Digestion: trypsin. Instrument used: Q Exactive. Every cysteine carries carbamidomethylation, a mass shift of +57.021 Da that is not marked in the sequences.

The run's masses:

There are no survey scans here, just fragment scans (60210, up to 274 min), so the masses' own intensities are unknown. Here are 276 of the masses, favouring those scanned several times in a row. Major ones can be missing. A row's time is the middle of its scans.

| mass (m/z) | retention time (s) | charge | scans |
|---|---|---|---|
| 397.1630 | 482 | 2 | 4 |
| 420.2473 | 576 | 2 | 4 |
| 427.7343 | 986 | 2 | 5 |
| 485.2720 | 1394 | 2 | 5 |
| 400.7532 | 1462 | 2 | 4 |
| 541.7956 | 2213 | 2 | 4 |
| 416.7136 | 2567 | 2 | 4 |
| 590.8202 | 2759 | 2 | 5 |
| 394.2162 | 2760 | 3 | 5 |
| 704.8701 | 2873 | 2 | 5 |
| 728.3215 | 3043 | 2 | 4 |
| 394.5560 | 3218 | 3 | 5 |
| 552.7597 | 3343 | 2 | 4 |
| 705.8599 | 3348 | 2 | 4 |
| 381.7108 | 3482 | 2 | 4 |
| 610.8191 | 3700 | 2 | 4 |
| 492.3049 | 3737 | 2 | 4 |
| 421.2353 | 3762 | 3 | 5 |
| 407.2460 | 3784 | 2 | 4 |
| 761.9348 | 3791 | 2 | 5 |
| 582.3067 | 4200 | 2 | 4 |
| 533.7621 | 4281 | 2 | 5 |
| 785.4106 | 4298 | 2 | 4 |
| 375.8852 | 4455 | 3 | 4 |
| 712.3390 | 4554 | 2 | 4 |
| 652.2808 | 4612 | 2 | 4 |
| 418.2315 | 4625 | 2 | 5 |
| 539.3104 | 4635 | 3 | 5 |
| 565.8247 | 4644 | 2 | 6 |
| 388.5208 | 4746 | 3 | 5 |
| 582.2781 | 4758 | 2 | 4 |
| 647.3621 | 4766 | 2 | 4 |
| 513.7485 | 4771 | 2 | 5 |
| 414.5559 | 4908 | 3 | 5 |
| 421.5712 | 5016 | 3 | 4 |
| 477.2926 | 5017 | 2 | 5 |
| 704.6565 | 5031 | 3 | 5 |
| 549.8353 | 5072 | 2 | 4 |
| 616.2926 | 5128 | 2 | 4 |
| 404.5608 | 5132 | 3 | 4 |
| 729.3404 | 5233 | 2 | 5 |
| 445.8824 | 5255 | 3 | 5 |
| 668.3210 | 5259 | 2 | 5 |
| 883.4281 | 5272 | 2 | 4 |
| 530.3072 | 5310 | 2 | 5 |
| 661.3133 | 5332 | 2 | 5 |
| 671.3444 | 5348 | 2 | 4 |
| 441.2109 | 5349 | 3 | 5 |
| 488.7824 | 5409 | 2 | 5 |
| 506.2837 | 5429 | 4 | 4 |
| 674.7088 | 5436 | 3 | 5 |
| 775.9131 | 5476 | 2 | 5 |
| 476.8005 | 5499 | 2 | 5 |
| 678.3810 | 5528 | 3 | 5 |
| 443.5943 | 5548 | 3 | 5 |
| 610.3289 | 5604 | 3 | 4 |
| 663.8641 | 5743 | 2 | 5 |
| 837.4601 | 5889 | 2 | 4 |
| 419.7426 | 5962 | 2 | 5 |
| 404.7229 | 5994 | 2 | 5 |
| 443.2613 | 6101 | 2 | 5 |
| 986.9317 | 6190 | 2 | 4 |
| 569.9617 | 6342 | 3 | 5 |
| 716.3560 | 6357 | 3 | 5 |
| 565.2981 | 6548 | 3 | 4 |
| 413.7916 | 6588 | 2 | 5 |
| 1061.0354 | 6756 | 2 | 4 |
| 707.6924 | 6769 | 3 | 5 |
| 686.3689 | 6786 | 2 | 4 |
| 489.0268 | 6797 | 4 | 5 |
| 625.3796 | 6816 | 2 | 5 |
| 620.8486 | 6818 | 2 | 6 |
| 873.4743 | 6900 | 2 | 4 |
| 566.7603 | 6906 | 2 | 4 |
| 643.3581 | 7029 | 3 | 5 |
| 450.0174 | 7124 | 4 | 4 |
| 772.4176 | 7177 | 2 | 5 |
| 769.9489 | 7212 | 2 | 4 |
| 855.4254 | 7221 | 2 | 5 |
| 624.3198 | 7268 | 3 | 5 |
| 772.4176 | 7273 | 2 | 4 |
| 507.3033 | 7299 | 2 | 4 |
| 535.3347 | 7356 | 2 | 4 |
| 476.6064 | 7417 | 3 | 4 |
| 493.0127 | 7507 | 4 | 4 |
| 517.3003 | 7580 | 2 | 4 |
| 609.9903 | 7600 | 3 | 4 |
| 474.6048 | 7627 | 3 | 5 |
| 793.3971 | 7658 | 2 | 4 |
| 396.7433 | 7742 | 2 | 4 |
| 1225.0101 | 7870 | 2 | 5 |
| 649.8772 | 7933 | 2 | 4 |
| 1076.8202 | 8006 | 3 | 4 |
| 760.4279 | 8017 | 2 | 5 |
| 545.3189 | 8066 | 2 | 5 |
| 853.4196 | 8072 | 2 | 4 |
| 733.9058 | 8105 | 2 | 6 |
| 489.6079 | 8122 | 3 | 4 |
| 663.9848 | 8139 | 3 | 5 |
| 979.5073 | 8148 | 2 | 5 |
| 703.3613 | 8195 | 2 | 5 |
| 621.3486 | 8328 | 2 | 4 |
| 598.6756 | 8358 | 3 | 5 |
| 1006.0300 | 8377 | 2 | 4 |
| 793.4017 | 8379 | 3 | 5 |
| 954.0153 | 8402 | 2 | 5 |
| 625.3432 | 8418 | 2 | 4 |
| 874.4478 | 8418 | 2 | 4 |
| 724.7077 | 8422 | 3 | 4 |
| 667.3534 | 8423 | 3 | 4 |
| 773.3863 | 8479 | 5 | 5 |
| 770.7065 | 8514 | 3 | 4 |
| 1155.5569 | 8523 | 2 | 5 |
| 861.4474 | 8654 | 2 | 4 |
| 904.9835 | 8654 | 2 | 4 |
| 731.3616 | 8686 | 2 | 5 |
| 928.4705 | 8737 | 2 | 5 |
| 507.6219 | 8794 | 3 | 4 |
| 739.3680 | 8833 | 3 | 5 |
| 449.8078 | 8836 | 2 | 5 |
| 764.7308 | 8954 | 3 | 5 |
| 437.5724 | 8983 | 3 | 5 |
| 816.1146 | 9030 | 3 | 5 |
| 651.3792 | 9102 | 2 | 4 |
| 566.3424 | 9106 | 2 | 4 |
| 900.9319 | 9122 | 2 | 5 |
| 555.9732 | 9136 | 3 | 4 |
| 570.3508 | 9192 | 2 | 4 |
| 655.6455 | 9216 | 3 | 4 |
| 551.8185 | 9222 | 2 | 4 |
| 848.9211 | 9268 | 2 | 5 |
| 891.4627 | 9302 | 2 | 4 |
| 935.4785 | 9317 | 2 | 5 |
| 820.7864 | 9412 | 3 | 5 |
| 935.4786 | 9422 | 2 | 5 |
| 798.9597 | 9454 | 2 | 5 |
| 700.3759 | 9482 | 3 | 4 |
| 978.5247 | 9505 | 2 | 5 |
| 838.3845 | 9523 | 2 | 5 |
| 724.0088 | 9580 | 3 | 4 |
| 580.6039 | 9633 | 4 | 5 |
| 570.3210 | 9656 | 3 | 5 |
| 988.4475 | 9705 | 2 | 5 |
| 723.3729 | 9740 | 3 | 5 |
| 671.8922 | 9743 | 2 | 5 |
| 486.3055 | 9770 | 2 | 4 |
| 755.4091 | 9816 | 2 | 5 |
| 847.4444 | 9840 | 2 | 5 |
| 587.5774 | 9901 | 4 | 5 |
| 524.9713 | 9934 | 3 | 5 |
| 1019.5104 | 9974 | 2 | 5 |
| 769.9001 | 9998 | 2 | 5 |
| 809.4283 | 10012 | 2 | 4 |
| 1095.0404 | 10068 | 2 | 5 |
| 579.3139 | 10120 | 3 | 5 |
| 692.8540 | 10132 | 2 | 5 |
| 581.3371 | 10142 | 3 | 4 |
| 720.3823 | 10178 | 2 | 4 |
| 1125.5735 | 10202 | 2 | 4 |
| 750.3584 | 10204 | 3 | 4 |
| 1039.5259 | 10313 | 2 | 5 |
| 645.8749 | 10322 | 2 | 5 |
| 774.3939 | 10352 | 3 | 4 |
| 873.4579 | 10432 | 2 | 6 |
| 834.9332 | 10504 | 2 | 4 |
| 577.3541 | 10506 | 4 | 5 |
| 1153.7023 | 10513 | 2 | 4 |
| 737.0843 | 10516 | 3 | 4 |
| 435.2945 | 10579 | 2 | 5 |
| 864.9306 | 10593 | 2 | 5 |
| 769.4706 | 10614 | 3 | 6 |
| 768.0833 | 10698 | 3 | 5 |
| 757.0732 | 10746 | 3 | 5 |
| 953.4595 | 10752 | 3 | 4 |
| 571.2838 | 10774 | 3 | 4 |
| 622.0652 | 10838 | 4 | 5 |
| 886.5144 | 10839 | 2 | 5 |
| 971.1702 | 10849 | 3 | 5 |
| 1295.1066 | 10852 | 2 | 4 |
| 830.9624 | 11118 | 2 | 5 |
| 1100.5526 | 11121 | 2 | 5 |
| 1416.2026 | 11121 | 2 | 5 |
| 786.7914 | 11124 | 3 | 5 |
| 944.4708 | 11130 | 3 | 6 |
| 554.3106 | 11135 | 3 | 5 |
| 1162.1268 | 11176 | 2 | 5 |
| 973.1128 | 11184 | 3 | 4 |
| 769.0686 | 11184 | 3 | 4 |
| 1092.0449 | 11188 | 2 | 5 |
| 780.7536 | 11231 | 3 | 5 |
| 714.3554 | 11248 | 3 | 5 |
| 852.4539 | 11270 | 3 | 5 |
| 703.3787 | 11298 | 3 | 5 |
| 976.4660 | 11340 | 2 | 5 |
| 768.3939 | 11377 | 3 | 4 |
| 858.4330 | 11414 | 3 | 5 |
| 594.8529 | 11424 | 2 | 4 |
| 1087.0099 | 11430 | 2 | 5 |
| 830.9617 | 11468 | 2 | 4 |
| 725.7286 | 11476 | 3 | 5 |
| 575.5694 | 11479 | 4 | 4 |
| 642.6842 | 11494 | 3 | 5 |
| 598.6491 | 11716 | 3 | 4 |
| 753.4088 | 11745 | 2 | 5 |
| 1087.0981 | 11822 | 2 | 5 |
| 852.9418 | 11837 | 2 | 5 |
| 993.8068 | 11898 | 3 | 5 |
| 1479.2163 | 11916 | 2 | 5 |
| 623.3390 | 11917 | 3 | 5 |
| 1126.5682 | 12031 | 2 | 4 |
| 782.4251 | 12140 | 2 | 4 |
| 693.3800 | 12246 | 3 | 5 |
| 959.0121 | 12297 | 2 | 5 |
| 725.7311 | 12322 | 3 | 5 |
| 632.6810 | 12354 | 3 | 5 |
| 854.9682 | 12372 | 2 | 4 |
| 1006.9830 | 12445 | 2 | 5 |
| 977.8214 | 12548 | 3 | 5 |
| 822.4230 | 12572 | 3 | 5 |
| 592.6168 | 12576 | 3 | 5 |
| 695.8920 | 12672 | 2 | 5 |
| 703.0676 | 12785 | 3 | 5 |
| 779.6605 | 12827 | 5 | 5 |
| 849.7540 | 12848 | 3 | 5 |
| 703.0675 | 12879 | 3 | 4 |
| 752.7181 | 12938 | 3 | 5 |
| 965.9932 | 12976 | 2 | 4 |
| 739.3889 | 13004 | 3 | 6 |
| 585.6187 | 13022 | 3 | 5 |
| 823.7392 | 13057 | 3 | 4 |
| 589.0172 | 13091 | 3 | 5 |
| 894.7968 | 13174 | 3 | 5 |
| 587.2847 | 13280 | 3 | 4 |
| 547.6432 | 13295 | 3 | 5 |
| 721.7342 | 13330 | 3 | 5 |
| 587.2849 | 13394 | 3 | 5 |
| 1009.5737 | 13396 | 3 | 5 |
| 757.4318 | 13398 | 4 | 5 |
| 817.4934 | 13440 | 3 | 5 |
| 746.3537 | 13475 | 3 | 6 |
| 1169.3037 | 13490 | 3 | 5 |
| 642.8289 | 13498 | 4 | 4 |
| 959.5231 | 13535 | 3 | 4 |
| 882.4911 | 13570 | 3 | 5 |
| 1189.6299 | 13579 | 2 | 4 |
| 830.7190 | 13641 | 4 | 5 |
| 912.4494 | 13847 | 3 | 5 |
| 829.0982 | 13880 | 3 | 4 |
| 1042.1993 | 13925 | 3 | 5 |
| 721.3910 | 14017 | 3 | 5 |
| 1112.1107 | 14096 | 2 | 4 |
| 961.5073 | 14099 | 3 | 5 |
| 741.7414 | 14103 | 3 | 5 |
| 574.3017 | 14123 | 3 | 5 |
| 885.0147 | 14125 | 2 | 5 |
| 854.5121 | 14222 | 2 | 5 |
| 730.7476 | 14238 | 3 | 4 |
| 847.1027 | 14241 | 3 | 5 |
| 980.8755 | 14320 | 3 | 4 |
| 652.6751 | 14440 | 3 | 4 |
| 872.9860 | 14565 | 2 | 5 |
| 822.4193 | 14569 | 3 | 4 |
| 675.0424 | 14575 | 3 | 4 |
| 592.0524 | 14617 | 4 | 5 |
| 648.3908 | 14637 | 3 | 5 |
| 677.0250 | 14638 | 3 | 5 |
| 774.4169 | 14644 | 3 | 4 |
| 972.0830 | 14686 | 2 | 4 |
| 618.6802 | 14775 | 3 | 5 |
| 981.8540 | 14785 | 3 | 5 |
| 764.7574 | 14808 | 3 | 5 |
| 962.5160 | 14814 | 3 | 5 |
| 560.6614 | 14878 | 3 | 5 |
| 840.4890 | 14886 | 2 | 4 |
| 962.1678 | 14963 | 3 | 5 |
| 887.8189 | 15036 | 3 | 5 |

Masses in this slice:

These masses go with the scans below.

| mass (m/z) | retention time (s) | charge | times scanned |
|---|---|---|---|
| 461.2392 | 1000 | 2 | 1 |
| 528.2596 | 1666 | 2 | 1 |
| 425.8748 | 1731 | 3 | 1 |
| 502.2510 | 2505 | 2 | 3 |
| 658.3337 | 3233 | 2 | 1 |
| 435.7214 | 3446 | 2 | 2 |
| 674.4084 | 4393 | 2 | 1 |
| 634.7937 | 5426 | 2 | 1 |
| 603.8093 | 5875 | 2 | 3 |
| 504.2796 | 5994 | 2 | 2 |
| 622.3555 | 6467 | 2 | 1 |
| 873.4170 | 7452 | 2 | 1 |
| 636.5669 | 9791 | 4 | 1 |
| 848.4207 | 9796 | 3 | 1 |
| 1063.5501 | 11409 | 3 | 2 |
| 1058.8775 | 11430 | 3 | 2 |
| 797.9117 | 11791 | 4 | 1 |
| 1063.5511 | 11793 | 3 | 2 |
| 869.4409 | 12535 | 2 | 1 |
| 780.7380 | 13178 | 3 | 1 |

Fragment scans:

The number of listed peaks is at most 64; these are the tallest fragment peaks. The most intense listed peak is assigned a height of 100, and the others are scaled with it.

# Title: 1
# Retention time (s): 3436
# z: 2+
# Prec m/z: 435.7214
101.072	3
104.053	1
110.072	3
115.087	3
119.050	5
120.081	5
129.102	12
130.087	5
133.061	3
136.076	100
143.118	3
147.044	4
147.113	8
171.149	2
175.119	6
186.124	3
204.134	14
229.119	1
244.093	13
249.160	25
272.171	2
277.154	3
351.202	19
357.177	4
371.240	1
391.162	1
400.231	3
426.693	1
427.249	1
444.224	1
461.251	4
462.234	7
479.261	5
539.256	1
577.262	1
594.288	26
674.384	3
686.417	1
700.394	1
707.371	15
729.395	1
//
Fragment annotation: 147.113 y1; 204.134 y2; 351.202 y3; 479.261 y4; 594.288 y5; 707.371 y6; 277.154 b2; 129.102 y1-H2O; 130.087 y1-NH3; 186.124 y2-H2O; 461.251 y4-H2O; 462.234 y4-NH3; 577.262 y5-NH3; 249.160 a2; 229.119 internal-LD; 244.093 internal-DQ; 357.177 internal-LDQ; 391.162 internal-DQF; 101.072 Imm-Q; 120.081 Imm-F; 136.076 Imm-Y
Proposed sequence: YLDQFGK
Probability correct: 99%

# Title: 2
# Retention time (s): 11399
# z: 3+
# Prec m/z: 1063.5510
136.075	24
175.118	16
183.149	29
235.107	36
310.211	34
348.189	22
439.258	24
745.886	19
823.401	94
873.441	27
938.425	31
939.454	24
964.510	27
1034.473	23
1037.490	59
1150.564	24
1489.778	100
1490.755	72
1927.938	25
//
Fragment annotation: no ion series assigned
Proposed sequence: no confident match

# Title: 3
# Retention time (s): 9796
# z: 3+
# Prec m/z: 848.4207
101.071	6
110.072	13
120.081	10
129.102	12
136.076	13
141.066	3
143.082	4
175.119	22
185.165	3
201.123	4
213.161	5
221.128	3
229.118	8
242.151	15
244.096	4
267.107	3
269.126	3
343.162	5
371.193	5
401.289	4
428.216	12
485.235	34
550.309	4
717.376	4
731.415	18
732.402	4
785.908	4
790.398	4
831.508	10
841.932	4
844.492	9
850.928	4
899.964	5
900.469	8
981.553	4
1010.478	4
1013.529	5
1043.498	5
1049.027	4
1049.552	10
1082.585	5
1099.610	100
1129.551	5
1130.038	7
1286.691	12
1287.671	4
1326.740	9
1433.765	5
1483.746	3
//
Fragment annotation: 175.119 y1; 401.289 y3; 731.415 y7; 844.492 y8; 981.553 y9; 1082.585 y10; 1286.691 y12; 1433.765 y13; 717.376 y13++; 785.908 y14++; 899.964 y16++; 1013.529 y18++; 1049.027 y19++; 841.932 y15-NH3++; 141.066 b2-H2O; 269.126 b3-H2O; 101.071 Imm-Q; 110.072 Imm-H; 120.081 Imm-F; 900.469 y16++ isotope
Proposed sequence: GTQCANIVEHFGFTHLSAGDLLR
Probability correct: 99%

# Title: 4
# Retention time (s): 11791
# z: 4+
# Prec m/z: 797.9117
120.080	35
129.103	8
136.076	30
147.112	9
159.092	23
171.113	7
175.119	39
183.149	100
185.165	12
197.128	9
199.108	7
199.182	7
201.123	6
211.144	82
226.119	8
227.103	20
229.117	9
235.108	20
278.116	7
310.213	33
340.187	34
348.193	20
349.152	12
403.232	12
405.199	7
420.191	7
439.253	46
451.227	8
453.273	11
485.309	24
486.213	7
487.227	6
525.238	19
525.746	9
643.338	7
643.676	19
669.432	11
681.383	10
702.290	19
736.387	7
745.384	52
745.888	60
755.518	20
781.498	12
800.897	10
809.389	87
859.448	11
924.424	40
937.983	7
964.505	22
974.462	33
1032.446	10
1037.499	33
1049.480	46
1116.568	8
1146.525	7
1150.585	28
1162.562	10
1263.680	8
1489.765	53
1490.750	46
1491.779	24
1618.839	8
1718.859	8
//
Fragment annotation: no ion series assigned
Proposed sequence: not identified

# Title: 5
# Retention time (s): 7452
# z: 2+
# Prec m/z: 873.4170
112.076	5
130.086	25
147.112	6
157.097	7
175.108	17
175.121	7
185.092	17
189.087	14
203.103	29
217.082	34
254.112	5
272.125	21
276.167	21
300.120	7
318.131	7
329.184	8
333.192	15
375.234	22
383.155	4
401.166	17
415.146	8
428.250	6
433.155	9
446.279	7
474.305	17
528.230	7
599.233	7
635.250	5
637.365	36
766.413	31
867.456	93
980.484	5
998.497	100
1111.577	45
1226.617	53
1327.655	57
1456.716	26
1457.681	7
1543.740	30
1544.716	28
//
Fragment annotation: 175.121 y1; 276.167 y2; 375.234 y3; 474.305 y4; 637.365 y5; 766.413 y6; 867.456 y7; 998.497 y8; 1111.577 y9; 1226.617 y10; 1327.655 y11; 1456.716 y12; 1543.740 y13; 203.103 b2; 635.250 b6; 980.484 y8-H2O; 185.092 b2-H2O; 272.125 b3-H2O; 401.166 b4-H2O; 175.108 a2; 189.087 internal-TS; 217.082 internal-SE; 300.120 internal-TSE-H2O; 318.131 internal-TSE; 433.155 internal-SETD
Proposed sequence: TTSETDLMTEYVVTR
Probability correct: 75%

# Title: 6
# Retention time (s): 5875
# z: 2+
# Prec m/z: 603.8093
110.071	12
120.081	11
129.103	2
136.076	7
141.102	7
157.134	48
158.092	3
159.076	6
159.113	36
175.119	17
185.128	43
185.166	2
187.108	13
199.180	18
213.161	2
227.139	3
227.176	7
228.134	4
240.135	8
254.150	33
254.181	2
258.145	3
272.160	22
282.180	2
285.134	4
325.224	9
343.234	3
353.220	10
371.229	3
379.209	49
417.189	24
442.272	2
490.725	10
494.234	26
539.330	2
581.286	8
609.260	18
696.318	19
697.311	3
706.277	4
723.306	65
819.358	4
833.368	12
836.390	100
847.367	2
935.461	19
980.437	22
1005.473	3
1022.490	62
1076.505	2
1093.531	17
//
Fragment annotation: 175.119 y1; 379.209 y3; 494.234 y4; 609.260 y5; 723.306 y6; 836.390 y7; 935.461 y8; 1022.490 y9; 1093.531 y10; 185.128 b2; 272.160 b3; 371.229 b4; 158.092 y1-NH3; 706.277 y6-NH3; 819.358 y7-NH3; 1076.505 y10-NH3; 254.150 b3-H2O; 353.220 b4-H2O; 157.134 a2; 343.234 a4; 159.076 internal-AS; 159.113 internal-SV-CO; 185.166 internal-VL-CO; 187.108 internal-SV; 213.161 internal-VL; 228.134 internal-LN; 240.135 internal-ASV-H2O; 258.145 internal-ASV; 120.081 Imm-F
Proposed sequence: LASVLNDDGFR
Probability correct: 99%

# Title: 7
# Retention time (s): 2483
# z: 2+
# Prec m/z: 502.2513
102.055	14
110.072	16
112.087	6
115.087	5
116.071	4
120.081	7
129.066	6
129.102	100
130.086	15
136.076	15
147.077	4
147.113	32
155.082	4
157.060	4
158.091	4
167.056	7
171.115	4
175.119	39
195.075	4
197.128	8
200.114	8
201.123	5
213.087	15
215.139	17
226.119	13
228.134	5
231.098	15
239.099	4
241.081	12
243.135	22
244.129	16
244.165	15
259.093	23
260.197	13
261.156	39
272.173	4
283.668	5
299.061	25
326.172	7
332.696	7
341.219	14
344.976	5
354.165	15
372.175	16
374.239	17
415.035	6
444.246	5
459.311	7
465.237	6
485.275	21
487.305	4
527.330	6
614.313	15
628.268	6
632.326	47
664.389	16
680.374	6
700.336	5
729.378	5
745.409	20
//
Fragment annotation: 147.113 y1; 261.156 y2; 374.239 y3; 632.326 y5; 745.409 y6; 259.093 b2; 372.175 b3; 129.102 y1-H2O; 130.086 y1-NH3; 244.129 y2-NH3; 485.275 y4-H2O; 614.313 y5-H2O; 241.081 b2-H2O; 354.165 b3-H2O; 102.055 a1; 231.098 a2
Proposed sequence: EEIEEINK
Probability correct: 80%

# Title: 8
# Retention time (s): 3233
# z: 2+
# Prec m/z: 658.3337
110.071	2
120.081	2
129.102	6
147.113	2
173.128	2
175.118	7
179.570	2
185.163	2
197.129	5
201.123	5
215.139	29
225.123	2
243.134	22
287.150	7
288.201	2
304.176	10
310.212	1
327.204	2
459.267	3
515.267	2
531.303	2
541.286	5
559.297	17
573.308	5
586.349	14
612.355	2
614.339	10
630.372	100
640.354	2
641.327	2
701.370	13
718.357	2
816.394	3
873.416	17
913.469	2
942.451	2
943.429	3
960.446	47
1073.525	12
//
Fragment annotation: 175.118 y1; 288.201 y2; 459.267 y4; 573.308 y5; 701.370 y6; 816.394 y7; 873.416 y8; 960.446 y9; 1073.525 y10; 243.134 b2; 943.429 y9-NH3; 225.123 b2-H2O; 215.139 a2; 173.128 internal-IS-CO; 201.123 internal-IS
Proposed sequence: ELISGDQNGNIR
Probability correct: 99%

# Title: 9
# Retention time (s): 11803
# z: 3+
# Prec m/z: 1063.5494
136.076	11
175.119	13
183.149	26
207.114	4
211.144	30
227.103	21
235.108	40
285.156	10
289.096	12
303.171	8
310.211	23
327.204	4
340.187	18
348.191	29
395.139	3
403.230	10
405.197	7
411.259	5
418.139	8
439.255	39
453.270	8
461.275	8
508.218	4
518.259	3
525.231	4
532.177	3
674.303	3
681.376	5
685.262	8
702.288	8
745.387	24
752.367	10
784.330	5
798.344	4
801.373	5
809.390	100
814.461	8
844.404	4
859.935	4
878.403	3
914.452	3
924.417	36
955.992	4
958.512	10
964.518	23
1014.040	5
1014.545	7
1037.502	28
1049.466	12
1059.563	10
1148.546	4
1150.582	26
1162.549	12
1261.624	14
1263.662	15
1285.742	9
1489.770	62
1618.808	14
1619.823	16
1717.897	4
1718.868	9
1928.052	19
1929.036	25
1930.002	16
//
Fragment annotation: no ion series assigned
Proposed sequence: unidentified

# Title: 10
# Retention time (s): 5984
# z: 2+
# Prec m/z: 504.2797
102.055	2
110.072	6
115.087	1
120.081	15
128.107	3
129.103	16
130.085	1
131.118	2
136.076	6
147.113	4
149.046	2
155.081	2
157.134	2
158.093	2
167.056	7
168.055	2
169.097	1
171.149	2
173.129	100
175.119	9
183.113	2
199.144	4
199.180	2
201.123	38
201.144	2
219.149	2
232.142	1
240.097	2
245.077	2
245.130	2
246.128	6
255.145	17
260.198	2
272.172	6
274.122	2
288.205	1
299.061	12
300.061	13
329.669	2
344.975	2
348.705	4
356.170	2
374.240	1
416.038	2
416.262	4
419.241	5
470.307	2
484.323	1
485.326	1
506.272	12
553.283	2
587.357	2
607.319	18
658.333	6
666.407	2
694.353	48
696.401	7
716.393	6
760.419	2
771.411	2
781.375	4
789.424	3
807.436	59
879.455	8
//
Fragment annotation: 175.119 y1; 272.172 y2; 419.241 y3; 506.272 y4; 607.319 y5; 694.353 y6; 807.436 y7; 201.123 b2; 158.093 y1-NH3; 255.145 y2-NH3; 789.424 y7-H2O; 183.113 b2-H2O; 173.129 a2; 245.130 internal-FP; 120.081 Imm-F
Proposed sequence: SILSTSFPR
Probability correct: 99%

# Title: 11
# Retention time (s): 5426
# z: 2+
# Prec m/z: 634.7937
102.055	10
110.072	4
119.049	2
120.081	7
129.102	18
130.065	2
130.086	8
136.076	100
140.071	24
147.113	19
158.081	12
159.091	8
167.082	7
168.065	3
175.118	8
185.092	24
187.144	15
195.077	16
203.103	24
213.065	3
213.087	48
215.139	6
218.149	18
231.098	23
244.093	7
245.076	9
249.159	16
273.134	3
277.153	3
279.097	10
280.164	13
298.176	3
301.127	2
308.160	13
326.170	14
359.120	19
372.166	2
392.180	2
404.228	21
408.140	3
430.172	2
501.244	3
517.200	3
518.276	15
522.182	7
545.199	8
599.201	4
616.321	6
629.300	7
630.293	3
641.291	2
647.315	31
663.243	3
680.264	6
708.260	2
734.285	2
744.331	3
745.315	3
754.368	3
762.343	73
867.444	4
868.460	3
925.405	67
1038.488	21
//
Fragment annotation: 147.113 y1; 218.149 y2; 404.228 y3; 518.276 y4; 647.315 y5; 762.343 y6; 925.405 y7; 1038.488 y8; 231.098 b2; 129.102 y1-H2O; 130.086 y1-NH3; 501.244 y4-NH3; 629.300 y5-H2O; 630.293 y5-NH3; 744.331 y6-H2O; 745.315 y6-NH3; 213.087 b2-H2O; 326.170 b3-H2O; 102.055 a1; 203.103 a2; 187.144 internal-TL-CO; 215.139 internal-TL; 244.093 internal-EN; 245.076 internal-DE; 249.159 internal-LY-CO; 273.134 internal-NW-CO; 277.153 internal-LY; 279.097 internal-YD; 301.127 internal-NW; 359.120 internal-DEN; 372.166 internal-NWA; 392.180 internal-LYD; 408.140 internal-YDE; 430.172 internal-ENW; 522.182 internal-YDEN; 545.199 internal-DENW; 136.076 Imm-Y; 159.091 Imm-W
Proposed sequence: ETLYDENWAK
Probability correct: 99%

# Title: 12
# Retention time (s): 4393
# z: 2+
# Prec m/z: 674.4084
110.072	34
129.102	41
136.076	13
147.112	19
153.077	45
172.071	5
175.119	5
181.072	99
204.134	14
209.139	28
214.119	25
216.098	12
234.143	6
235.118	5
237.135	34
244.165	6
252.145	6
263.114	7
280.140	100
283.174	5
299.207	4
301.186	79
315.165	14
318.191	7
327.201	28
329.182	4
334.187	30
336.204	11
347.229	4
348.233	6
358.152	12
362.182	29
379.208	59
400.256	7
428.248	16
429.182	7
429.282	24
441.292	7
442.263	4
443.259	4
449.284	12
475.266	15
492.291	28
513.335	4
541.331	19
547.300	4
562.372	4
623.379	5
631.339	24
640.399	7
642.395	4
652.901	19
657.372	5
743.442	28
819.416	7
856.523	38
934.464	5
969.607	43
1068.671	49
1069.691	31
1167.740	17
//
Fragment annotation: 147.112 y1; 204.134 y2; 301.186 y3; 429.282 y4; 642.395 y6; 743.442 y7; 856.523 y8; 969.607 y9; 1068.671 y10; 1167.740 y11; 181.072 b1; 280.140 b2; 379.208 b3; 492.291 b4; 129.102 y1-H2O; 283.174 y3-H2O; 153.077 a1; 252.145 a2; 214.119 internal-NV; 216.098 internal-TN; 315.165 internal-TNV; 329.182 internal-ITN; 428.248 internal-ITNV; 442.263 internal-LITN; 443.259 internal-TNVK; 110.072 Imm-H
Proposed sequence: (carb)-HVVLITNVKPGK
Probability correct: 90%

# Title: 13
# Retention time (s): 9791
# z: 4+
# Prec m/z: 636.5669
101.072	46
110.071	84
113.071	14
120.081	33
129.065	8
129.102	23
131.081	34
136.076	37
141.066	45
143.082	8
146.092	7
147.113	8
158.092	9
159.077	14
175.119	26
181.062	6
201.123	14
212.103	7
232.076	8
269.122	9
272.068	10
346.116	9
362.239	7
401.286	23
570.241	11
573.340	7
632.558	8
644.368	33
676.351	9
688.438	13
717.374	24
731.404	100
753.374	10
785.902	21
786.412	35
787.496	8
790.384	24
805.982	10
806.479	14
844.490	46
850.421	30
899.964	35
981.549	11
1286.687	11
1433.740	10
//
Same neutral mass as scan 3, in a different charge state and at about the same time. Shared peaks include scan 3's y7, y8, y9, y12, y13, y13++, y14++ and y16++.
Fragment annotation: 175.119 y1; 401.286 y3; 573.340 y5; 644.368 y6; 731.404 y7; 844.490 y8; 981.549 y9; 1286.687 y12; 1433.740 y13; 717.374 y13++; 785.902 y14++; 850.421 y15++; 899.964 y16++; 159.077 b2; 790.384 b22+++; 158.092 y1-NH3; 141.066 b2-H2O; 269.122 b3-H2O; 131.081 a2; 129.065 internal-AG; 201.123 internal-LS; 232.076 internal-CA; 346.116 internal-CAN; 101.072 Imm-Q; 110.071 Imm-H; 120.081 Imm-F
Proposed sequence: GTQCANIVEHFGFTHLSAGDLLR
Probability correct: 99%

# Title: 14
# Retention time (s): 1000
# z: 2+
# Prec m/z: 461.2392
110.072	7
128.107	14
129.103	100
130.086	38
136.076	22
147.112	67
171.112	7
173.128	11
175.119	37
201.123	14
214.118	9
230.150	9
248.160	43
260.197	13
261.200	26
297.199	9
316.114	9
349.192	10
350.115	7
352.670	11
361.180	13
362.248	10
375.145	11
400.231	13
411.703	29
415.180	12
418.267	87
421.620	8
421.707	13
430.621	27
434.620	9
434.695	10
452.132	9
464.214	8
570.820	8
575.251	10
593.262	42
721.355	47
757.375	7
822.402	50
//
Fragment annotation: 147.112 y1; 349.192 y3; 464.214 y4; 593.262 y5; 721.355 y6; 361.180 y6++; 822.402 y7; 411.703 y7++; 201.123 b2; 129.103 y1-H2O; 130.086 y1-NH3; 575.251 y5-H2O; 352.670 y6-NH3++; 173.128 a2; 316.114 internal-EDA
Proposed sequence: VTKEDAMK
Probability correct: 99%

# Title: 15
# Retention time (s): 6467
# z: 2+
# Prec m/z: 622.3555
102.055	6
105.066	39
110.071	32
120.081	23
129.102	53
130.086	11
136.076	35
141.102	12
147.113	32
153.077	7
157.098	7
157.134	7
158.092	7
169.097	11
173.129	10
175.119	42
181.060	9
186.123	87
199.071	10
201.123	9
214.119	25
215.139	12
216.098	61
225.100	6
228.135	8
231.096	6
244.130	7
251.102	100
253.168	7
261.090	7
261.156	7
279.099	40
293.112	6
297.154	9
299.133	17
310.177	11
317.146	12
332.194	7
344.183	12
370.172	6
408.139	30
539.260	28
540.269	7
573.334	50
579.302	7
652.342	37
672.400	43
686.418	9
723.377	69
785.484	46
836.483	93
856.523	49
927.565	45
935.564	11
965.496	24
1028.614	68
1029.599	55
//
Fragment annotation: 175.119 y1; 573.334 y5; 672.400 y6; 785.484 y7; 856.523 y8; 927.565 y9; 1028.614 y10; 216.098 b2; 317.146 b3; 158.092 y1-NH3; 199.071 b2-NH3; 299.133 b3-H2O; 370.172 b4-H2O; 244.130 internal-TAA; 102.055 Imm-E
Proposed sequence: SQTAALVAEVVR
Probability correct: 99%

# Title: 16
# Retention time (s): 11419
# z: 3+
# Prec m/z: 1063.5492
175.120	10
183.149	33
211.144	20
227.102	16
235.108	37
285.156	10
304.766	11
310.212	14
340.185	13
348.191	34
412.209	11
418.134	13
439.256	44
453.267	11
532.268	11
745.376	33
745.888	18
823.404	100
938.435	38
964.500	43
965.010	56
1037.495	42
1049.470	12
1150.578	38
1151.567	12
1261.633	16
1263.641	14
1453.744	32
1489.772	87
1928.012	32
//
Fragment annotation: no ion series assigned
Proposed sequence: unknown

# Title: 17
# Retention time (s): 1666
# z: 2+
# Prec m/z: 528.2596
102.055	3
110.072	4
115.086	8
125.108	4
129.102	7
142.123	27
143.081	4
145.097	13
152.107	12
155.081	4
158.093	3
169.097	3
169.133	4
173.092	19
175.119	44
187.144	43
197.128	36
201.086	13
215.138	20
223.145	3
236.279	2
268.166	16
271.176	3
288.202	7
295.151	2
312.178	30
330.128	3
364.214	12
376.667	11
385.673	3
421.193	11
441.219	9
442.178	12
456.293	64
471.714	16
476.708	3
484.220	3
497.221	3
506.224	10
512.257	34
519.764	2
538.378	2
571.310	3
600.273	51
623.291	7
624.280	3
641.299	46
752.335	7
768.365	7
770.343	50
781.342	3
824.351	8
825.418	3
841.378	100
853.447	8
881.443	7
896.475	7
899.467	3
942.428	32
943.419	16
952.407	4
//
Fragment annotation: 175.119 y1; 312.178 y2; 441.219 y3; 512.257 y4; 641.299 y5; 770.343 y6; 385.673 y6++; 841.378 y7; 421.193 y7++; 942.428 y8; 471.714 y8++; 215.138 b2; 158.093 y1-NH3; 295.151 y2-NH3; 623.291 y5-H2O; 752.335 y6-H2O; 376.667 y6-H2O++; 824.351 y7-NH3; 197.128 b2-H2O; 268.166 b3-H2O; 187.144 a2; 145.097 internal-TA-CO; 155.081 internal-TA-H2O; 173.092 internal-TA; 201.086 internal-AE; 330.128 internal-AEE; 102.055 Imm-E; 110.072 Imm-H
Proposed sequence: LTAEEAEHR
Probability correct: 99%

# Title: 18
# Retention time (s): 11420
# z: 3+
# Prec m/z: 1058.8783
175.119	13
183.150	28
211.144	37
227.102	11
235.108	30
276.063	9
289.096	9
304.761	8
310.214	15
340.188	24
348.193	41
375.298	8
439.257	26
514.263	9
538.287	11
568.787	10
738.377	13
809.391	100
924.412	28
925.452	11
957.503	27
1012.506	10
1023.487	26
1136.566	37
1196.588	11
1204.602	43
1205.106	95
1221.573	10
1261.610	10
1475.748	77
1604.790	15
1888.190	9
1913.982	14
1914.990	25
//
Fragment annotation: 175.119 y1; 809.391 y7; 924.412 y8; 1023.487 y9; 1136.566 y10; 568.787 y10++; 1475.748 y13; 738.377 y13++; 1604.790 y14; 1913.982 y17; 957.503 y17++; 235.108 b2; 348.193 b3; 1261.610 b11; 1205.106 y22-NH3++; 183.150 internal-PI-CO; 211.144 internal-PI; 227.102 internal-EP; 289.096 internal-CQ; 310.214 internal-LVP; 340.188 internal-PEI; 439.257 internal-PIVE; 1914.990 y17 isotope
Proposed sequence: YAIICQENGLVPIVEPEILVDGPHDIDR
Probability correct: 90%

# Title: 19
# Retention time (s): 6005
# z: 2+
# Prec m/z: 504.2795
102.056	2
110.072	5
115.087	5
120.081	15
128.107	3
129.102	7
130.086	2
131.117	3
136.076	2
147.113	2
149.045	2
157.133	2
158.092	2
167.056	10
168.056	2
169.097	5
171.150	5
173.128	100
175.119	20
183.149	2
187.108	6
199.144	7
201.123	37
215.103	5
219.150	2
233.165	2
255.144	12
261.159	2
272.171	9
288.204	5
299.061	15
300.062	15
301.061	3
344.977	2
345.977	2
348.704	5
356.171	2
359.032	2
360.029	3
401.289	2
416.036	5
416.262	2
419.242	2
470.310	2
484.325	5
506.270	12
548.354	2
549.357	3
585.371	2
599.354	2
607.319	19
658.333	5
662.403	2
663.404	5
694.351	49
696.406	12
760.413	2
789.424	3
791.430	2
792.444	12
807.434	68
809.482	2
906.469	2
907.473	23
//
The same precursor as scan 10 and at about the same time. Shared peaks include that scan's b2, y1, y2, y3, y4, y5, y6 and y7.
Fragment annotation: 175.119 y1; 272.171 y2; 419.242 y3; 506.270 y4; 607.319 y5; 694.351 y6; 807.434 y7; 201.123 b2; 158.092 y1-NH3; 255.144 y2-NH3; 789.424 y7-H2O; 173.128 a2; 120.081 Imm-F
Proposed sequence: SILSTSFPR
Probability correct: 99%

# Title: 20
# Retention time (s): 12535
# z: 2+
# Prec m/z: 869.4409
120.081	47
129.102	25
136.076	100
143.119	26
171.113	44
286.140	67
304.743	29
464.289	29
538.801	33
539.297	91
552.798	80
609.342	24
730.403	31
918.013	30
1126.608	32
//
Fragment annotation: 464.289 y4; 1126.608 y10; 171.113 b2; 286.140 b3; 129.102 y1-H2O; 143.119 a2; 120.081 Imm-F; 136.076 Imm-Y
Proposed sequence: GLDYYTGVIYEAVFK
Probability correct: 90%

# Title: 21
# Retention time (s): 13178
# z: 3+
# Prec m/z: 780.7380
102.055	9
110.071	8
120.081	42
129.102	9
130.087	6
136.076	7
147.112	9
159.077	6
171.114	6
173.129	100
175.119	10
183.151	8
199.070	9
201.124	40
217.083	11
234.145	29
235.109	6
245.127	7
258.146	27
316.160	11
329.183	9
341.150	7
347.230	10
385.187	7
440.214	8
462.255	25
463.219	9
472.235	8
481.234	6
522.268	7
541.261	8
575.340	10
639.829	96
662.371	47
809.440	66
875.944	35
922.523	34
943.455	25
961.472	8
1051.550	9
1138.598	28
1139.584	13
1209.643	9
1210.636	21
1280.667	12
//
Fragment annotation: 147.112 y1; 234.145 y2; 347.230 y3; 462.255 y4; 575.340 y5; 662.371 y6; 809.440 y7; 922.523 y8; 1051.550 y9; 1138.598 y10; 1209.643 y11; 1280.667 y12; 201.124 b2; 258.146 b3; 329.183 b4; 961.472 b10; 129.102 y1-H2O; 130.087 y1-NH3; 440.214 b5-H2O; 541.261 b6-H2O; 943.455 b10-H2O; 173.129 a2; 159.077 internal-AS; 171.114 internal-LG; 199.070 internal-SE-H2O; 217.083 internal-SE; 235.109 internal-FS; 245.127 internal-PF; 463.219 internal-FSLD; 102.055 Imm-E; 120.081 Imm-F
Proposed sequence: SLGAETPFASVAASELFSLDLSK
Probability correct: 99%

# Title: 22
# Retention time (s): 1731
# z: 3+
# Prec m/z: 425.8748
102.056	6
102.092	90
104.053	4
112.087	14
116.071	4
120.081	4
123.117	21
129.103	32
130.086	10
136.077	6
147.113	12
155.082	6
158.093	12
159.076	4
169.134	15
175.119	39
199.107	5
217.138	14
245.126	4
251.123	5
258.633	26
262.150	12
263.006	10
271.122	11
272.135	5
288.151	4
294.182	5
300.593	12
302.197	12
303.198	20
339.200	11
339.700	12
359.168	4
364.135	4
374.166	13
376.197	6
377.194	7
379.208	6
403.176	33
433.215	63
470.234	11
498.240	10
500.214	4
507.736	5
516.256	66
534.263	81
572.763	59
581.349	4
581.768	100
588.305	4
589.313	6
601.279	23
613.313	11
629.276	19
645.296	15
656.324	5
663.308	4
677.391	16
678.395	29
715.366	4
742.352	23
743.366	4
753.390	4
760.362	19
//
Fragment annotation: 175.119 y1; 262.150 y2; 376.197 y3; 433.215 y4; 534.263 y5; 663.308 y6; 760.362 y7; 581.768 y10++; 516.256 b4; 258.633 b4++; 613.313 b5; 742.352 b6; 507.736 b9++; 158.093 y1-NH3; 245.126 y2-NH3; 359.168 y3-NH3; 645.296 y6-H2O; 572.763 y10-H2O++; 217.138 a2; 159.076 internal-TG; 272.135 internal-RD; 288.151 internal-MR; 403.176 internal-MRD; 102.056 Imm-E; 104.053 Imm-M; 112.087 Imm-R-NH3
Proposed sequence: IMRDPETGNSR
Probability correct: 99%

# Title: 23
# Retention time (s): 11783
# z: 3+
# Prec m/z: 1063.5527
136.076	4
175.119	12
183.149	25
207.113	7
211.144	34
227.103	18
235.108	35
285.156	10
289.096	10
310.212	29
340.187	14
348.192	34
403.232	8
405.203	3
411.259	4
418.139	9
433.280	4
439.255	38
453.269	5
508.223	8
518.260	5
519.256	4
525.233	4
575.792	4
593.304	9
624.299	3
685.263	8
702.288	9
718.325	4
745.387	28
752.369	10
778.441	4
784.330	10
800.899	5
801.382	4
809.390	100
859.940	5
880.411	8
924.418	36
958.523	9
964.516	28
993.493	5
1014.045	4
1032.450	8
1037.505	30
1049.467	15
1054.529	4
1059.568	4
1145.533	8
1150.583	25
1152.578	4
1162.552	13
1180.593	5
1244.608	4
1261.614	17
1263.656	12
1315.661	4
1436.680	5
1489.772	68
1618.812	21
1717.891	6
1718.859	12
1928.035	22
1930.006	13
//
Fragment annotation: no ion series assigned
Proposed sequence: no peptide assigned

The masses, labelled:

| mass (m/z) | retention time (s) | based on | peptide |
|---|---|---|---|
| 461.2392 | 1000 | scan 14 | VTKEDAMK |
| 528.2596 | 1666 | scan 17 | LTAEEAEHR |
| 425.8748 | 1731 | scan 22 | IMRDPETGNSR |
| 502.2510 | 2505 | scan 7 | EEIEEINK (uncertain) |
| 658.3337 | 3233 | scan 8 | ELISGDQNGNIR |
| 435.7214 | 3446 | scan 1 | YLDQFGK |
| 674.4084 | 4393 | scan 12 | (carb)-HVVLITNVKPGK |
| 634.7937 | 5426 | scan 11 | ETLYDENWAK |
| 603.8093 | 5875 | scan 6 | LASVLNDDGFR |
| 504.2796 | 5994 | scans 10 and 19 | SILSTSFPR |
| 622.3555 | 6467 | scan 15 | SQTAALVAEVVR |
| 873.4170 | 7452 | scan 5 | TTSETDLMTEYVVTR (uncertain) |
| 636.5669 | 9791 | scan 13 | GTQCANIVEHFGFTHLSAGDLLR |
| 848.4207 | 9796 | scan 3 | GTQCANIVEHFGFTHLSAGDLLR |
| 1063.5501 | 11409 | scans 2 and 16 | unknown |
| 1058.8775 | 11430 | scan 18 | YAIICQENGLVPIVEPEILVDGPHDIDR |
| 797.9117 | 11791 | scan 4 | unknown |
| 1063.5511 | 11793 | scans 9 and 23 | unknown |
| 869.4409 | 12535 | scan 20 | GLDYYTGVIYEAVFK |
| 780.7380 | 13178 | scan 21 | SLGAETPFASVAASELFSLDLSK |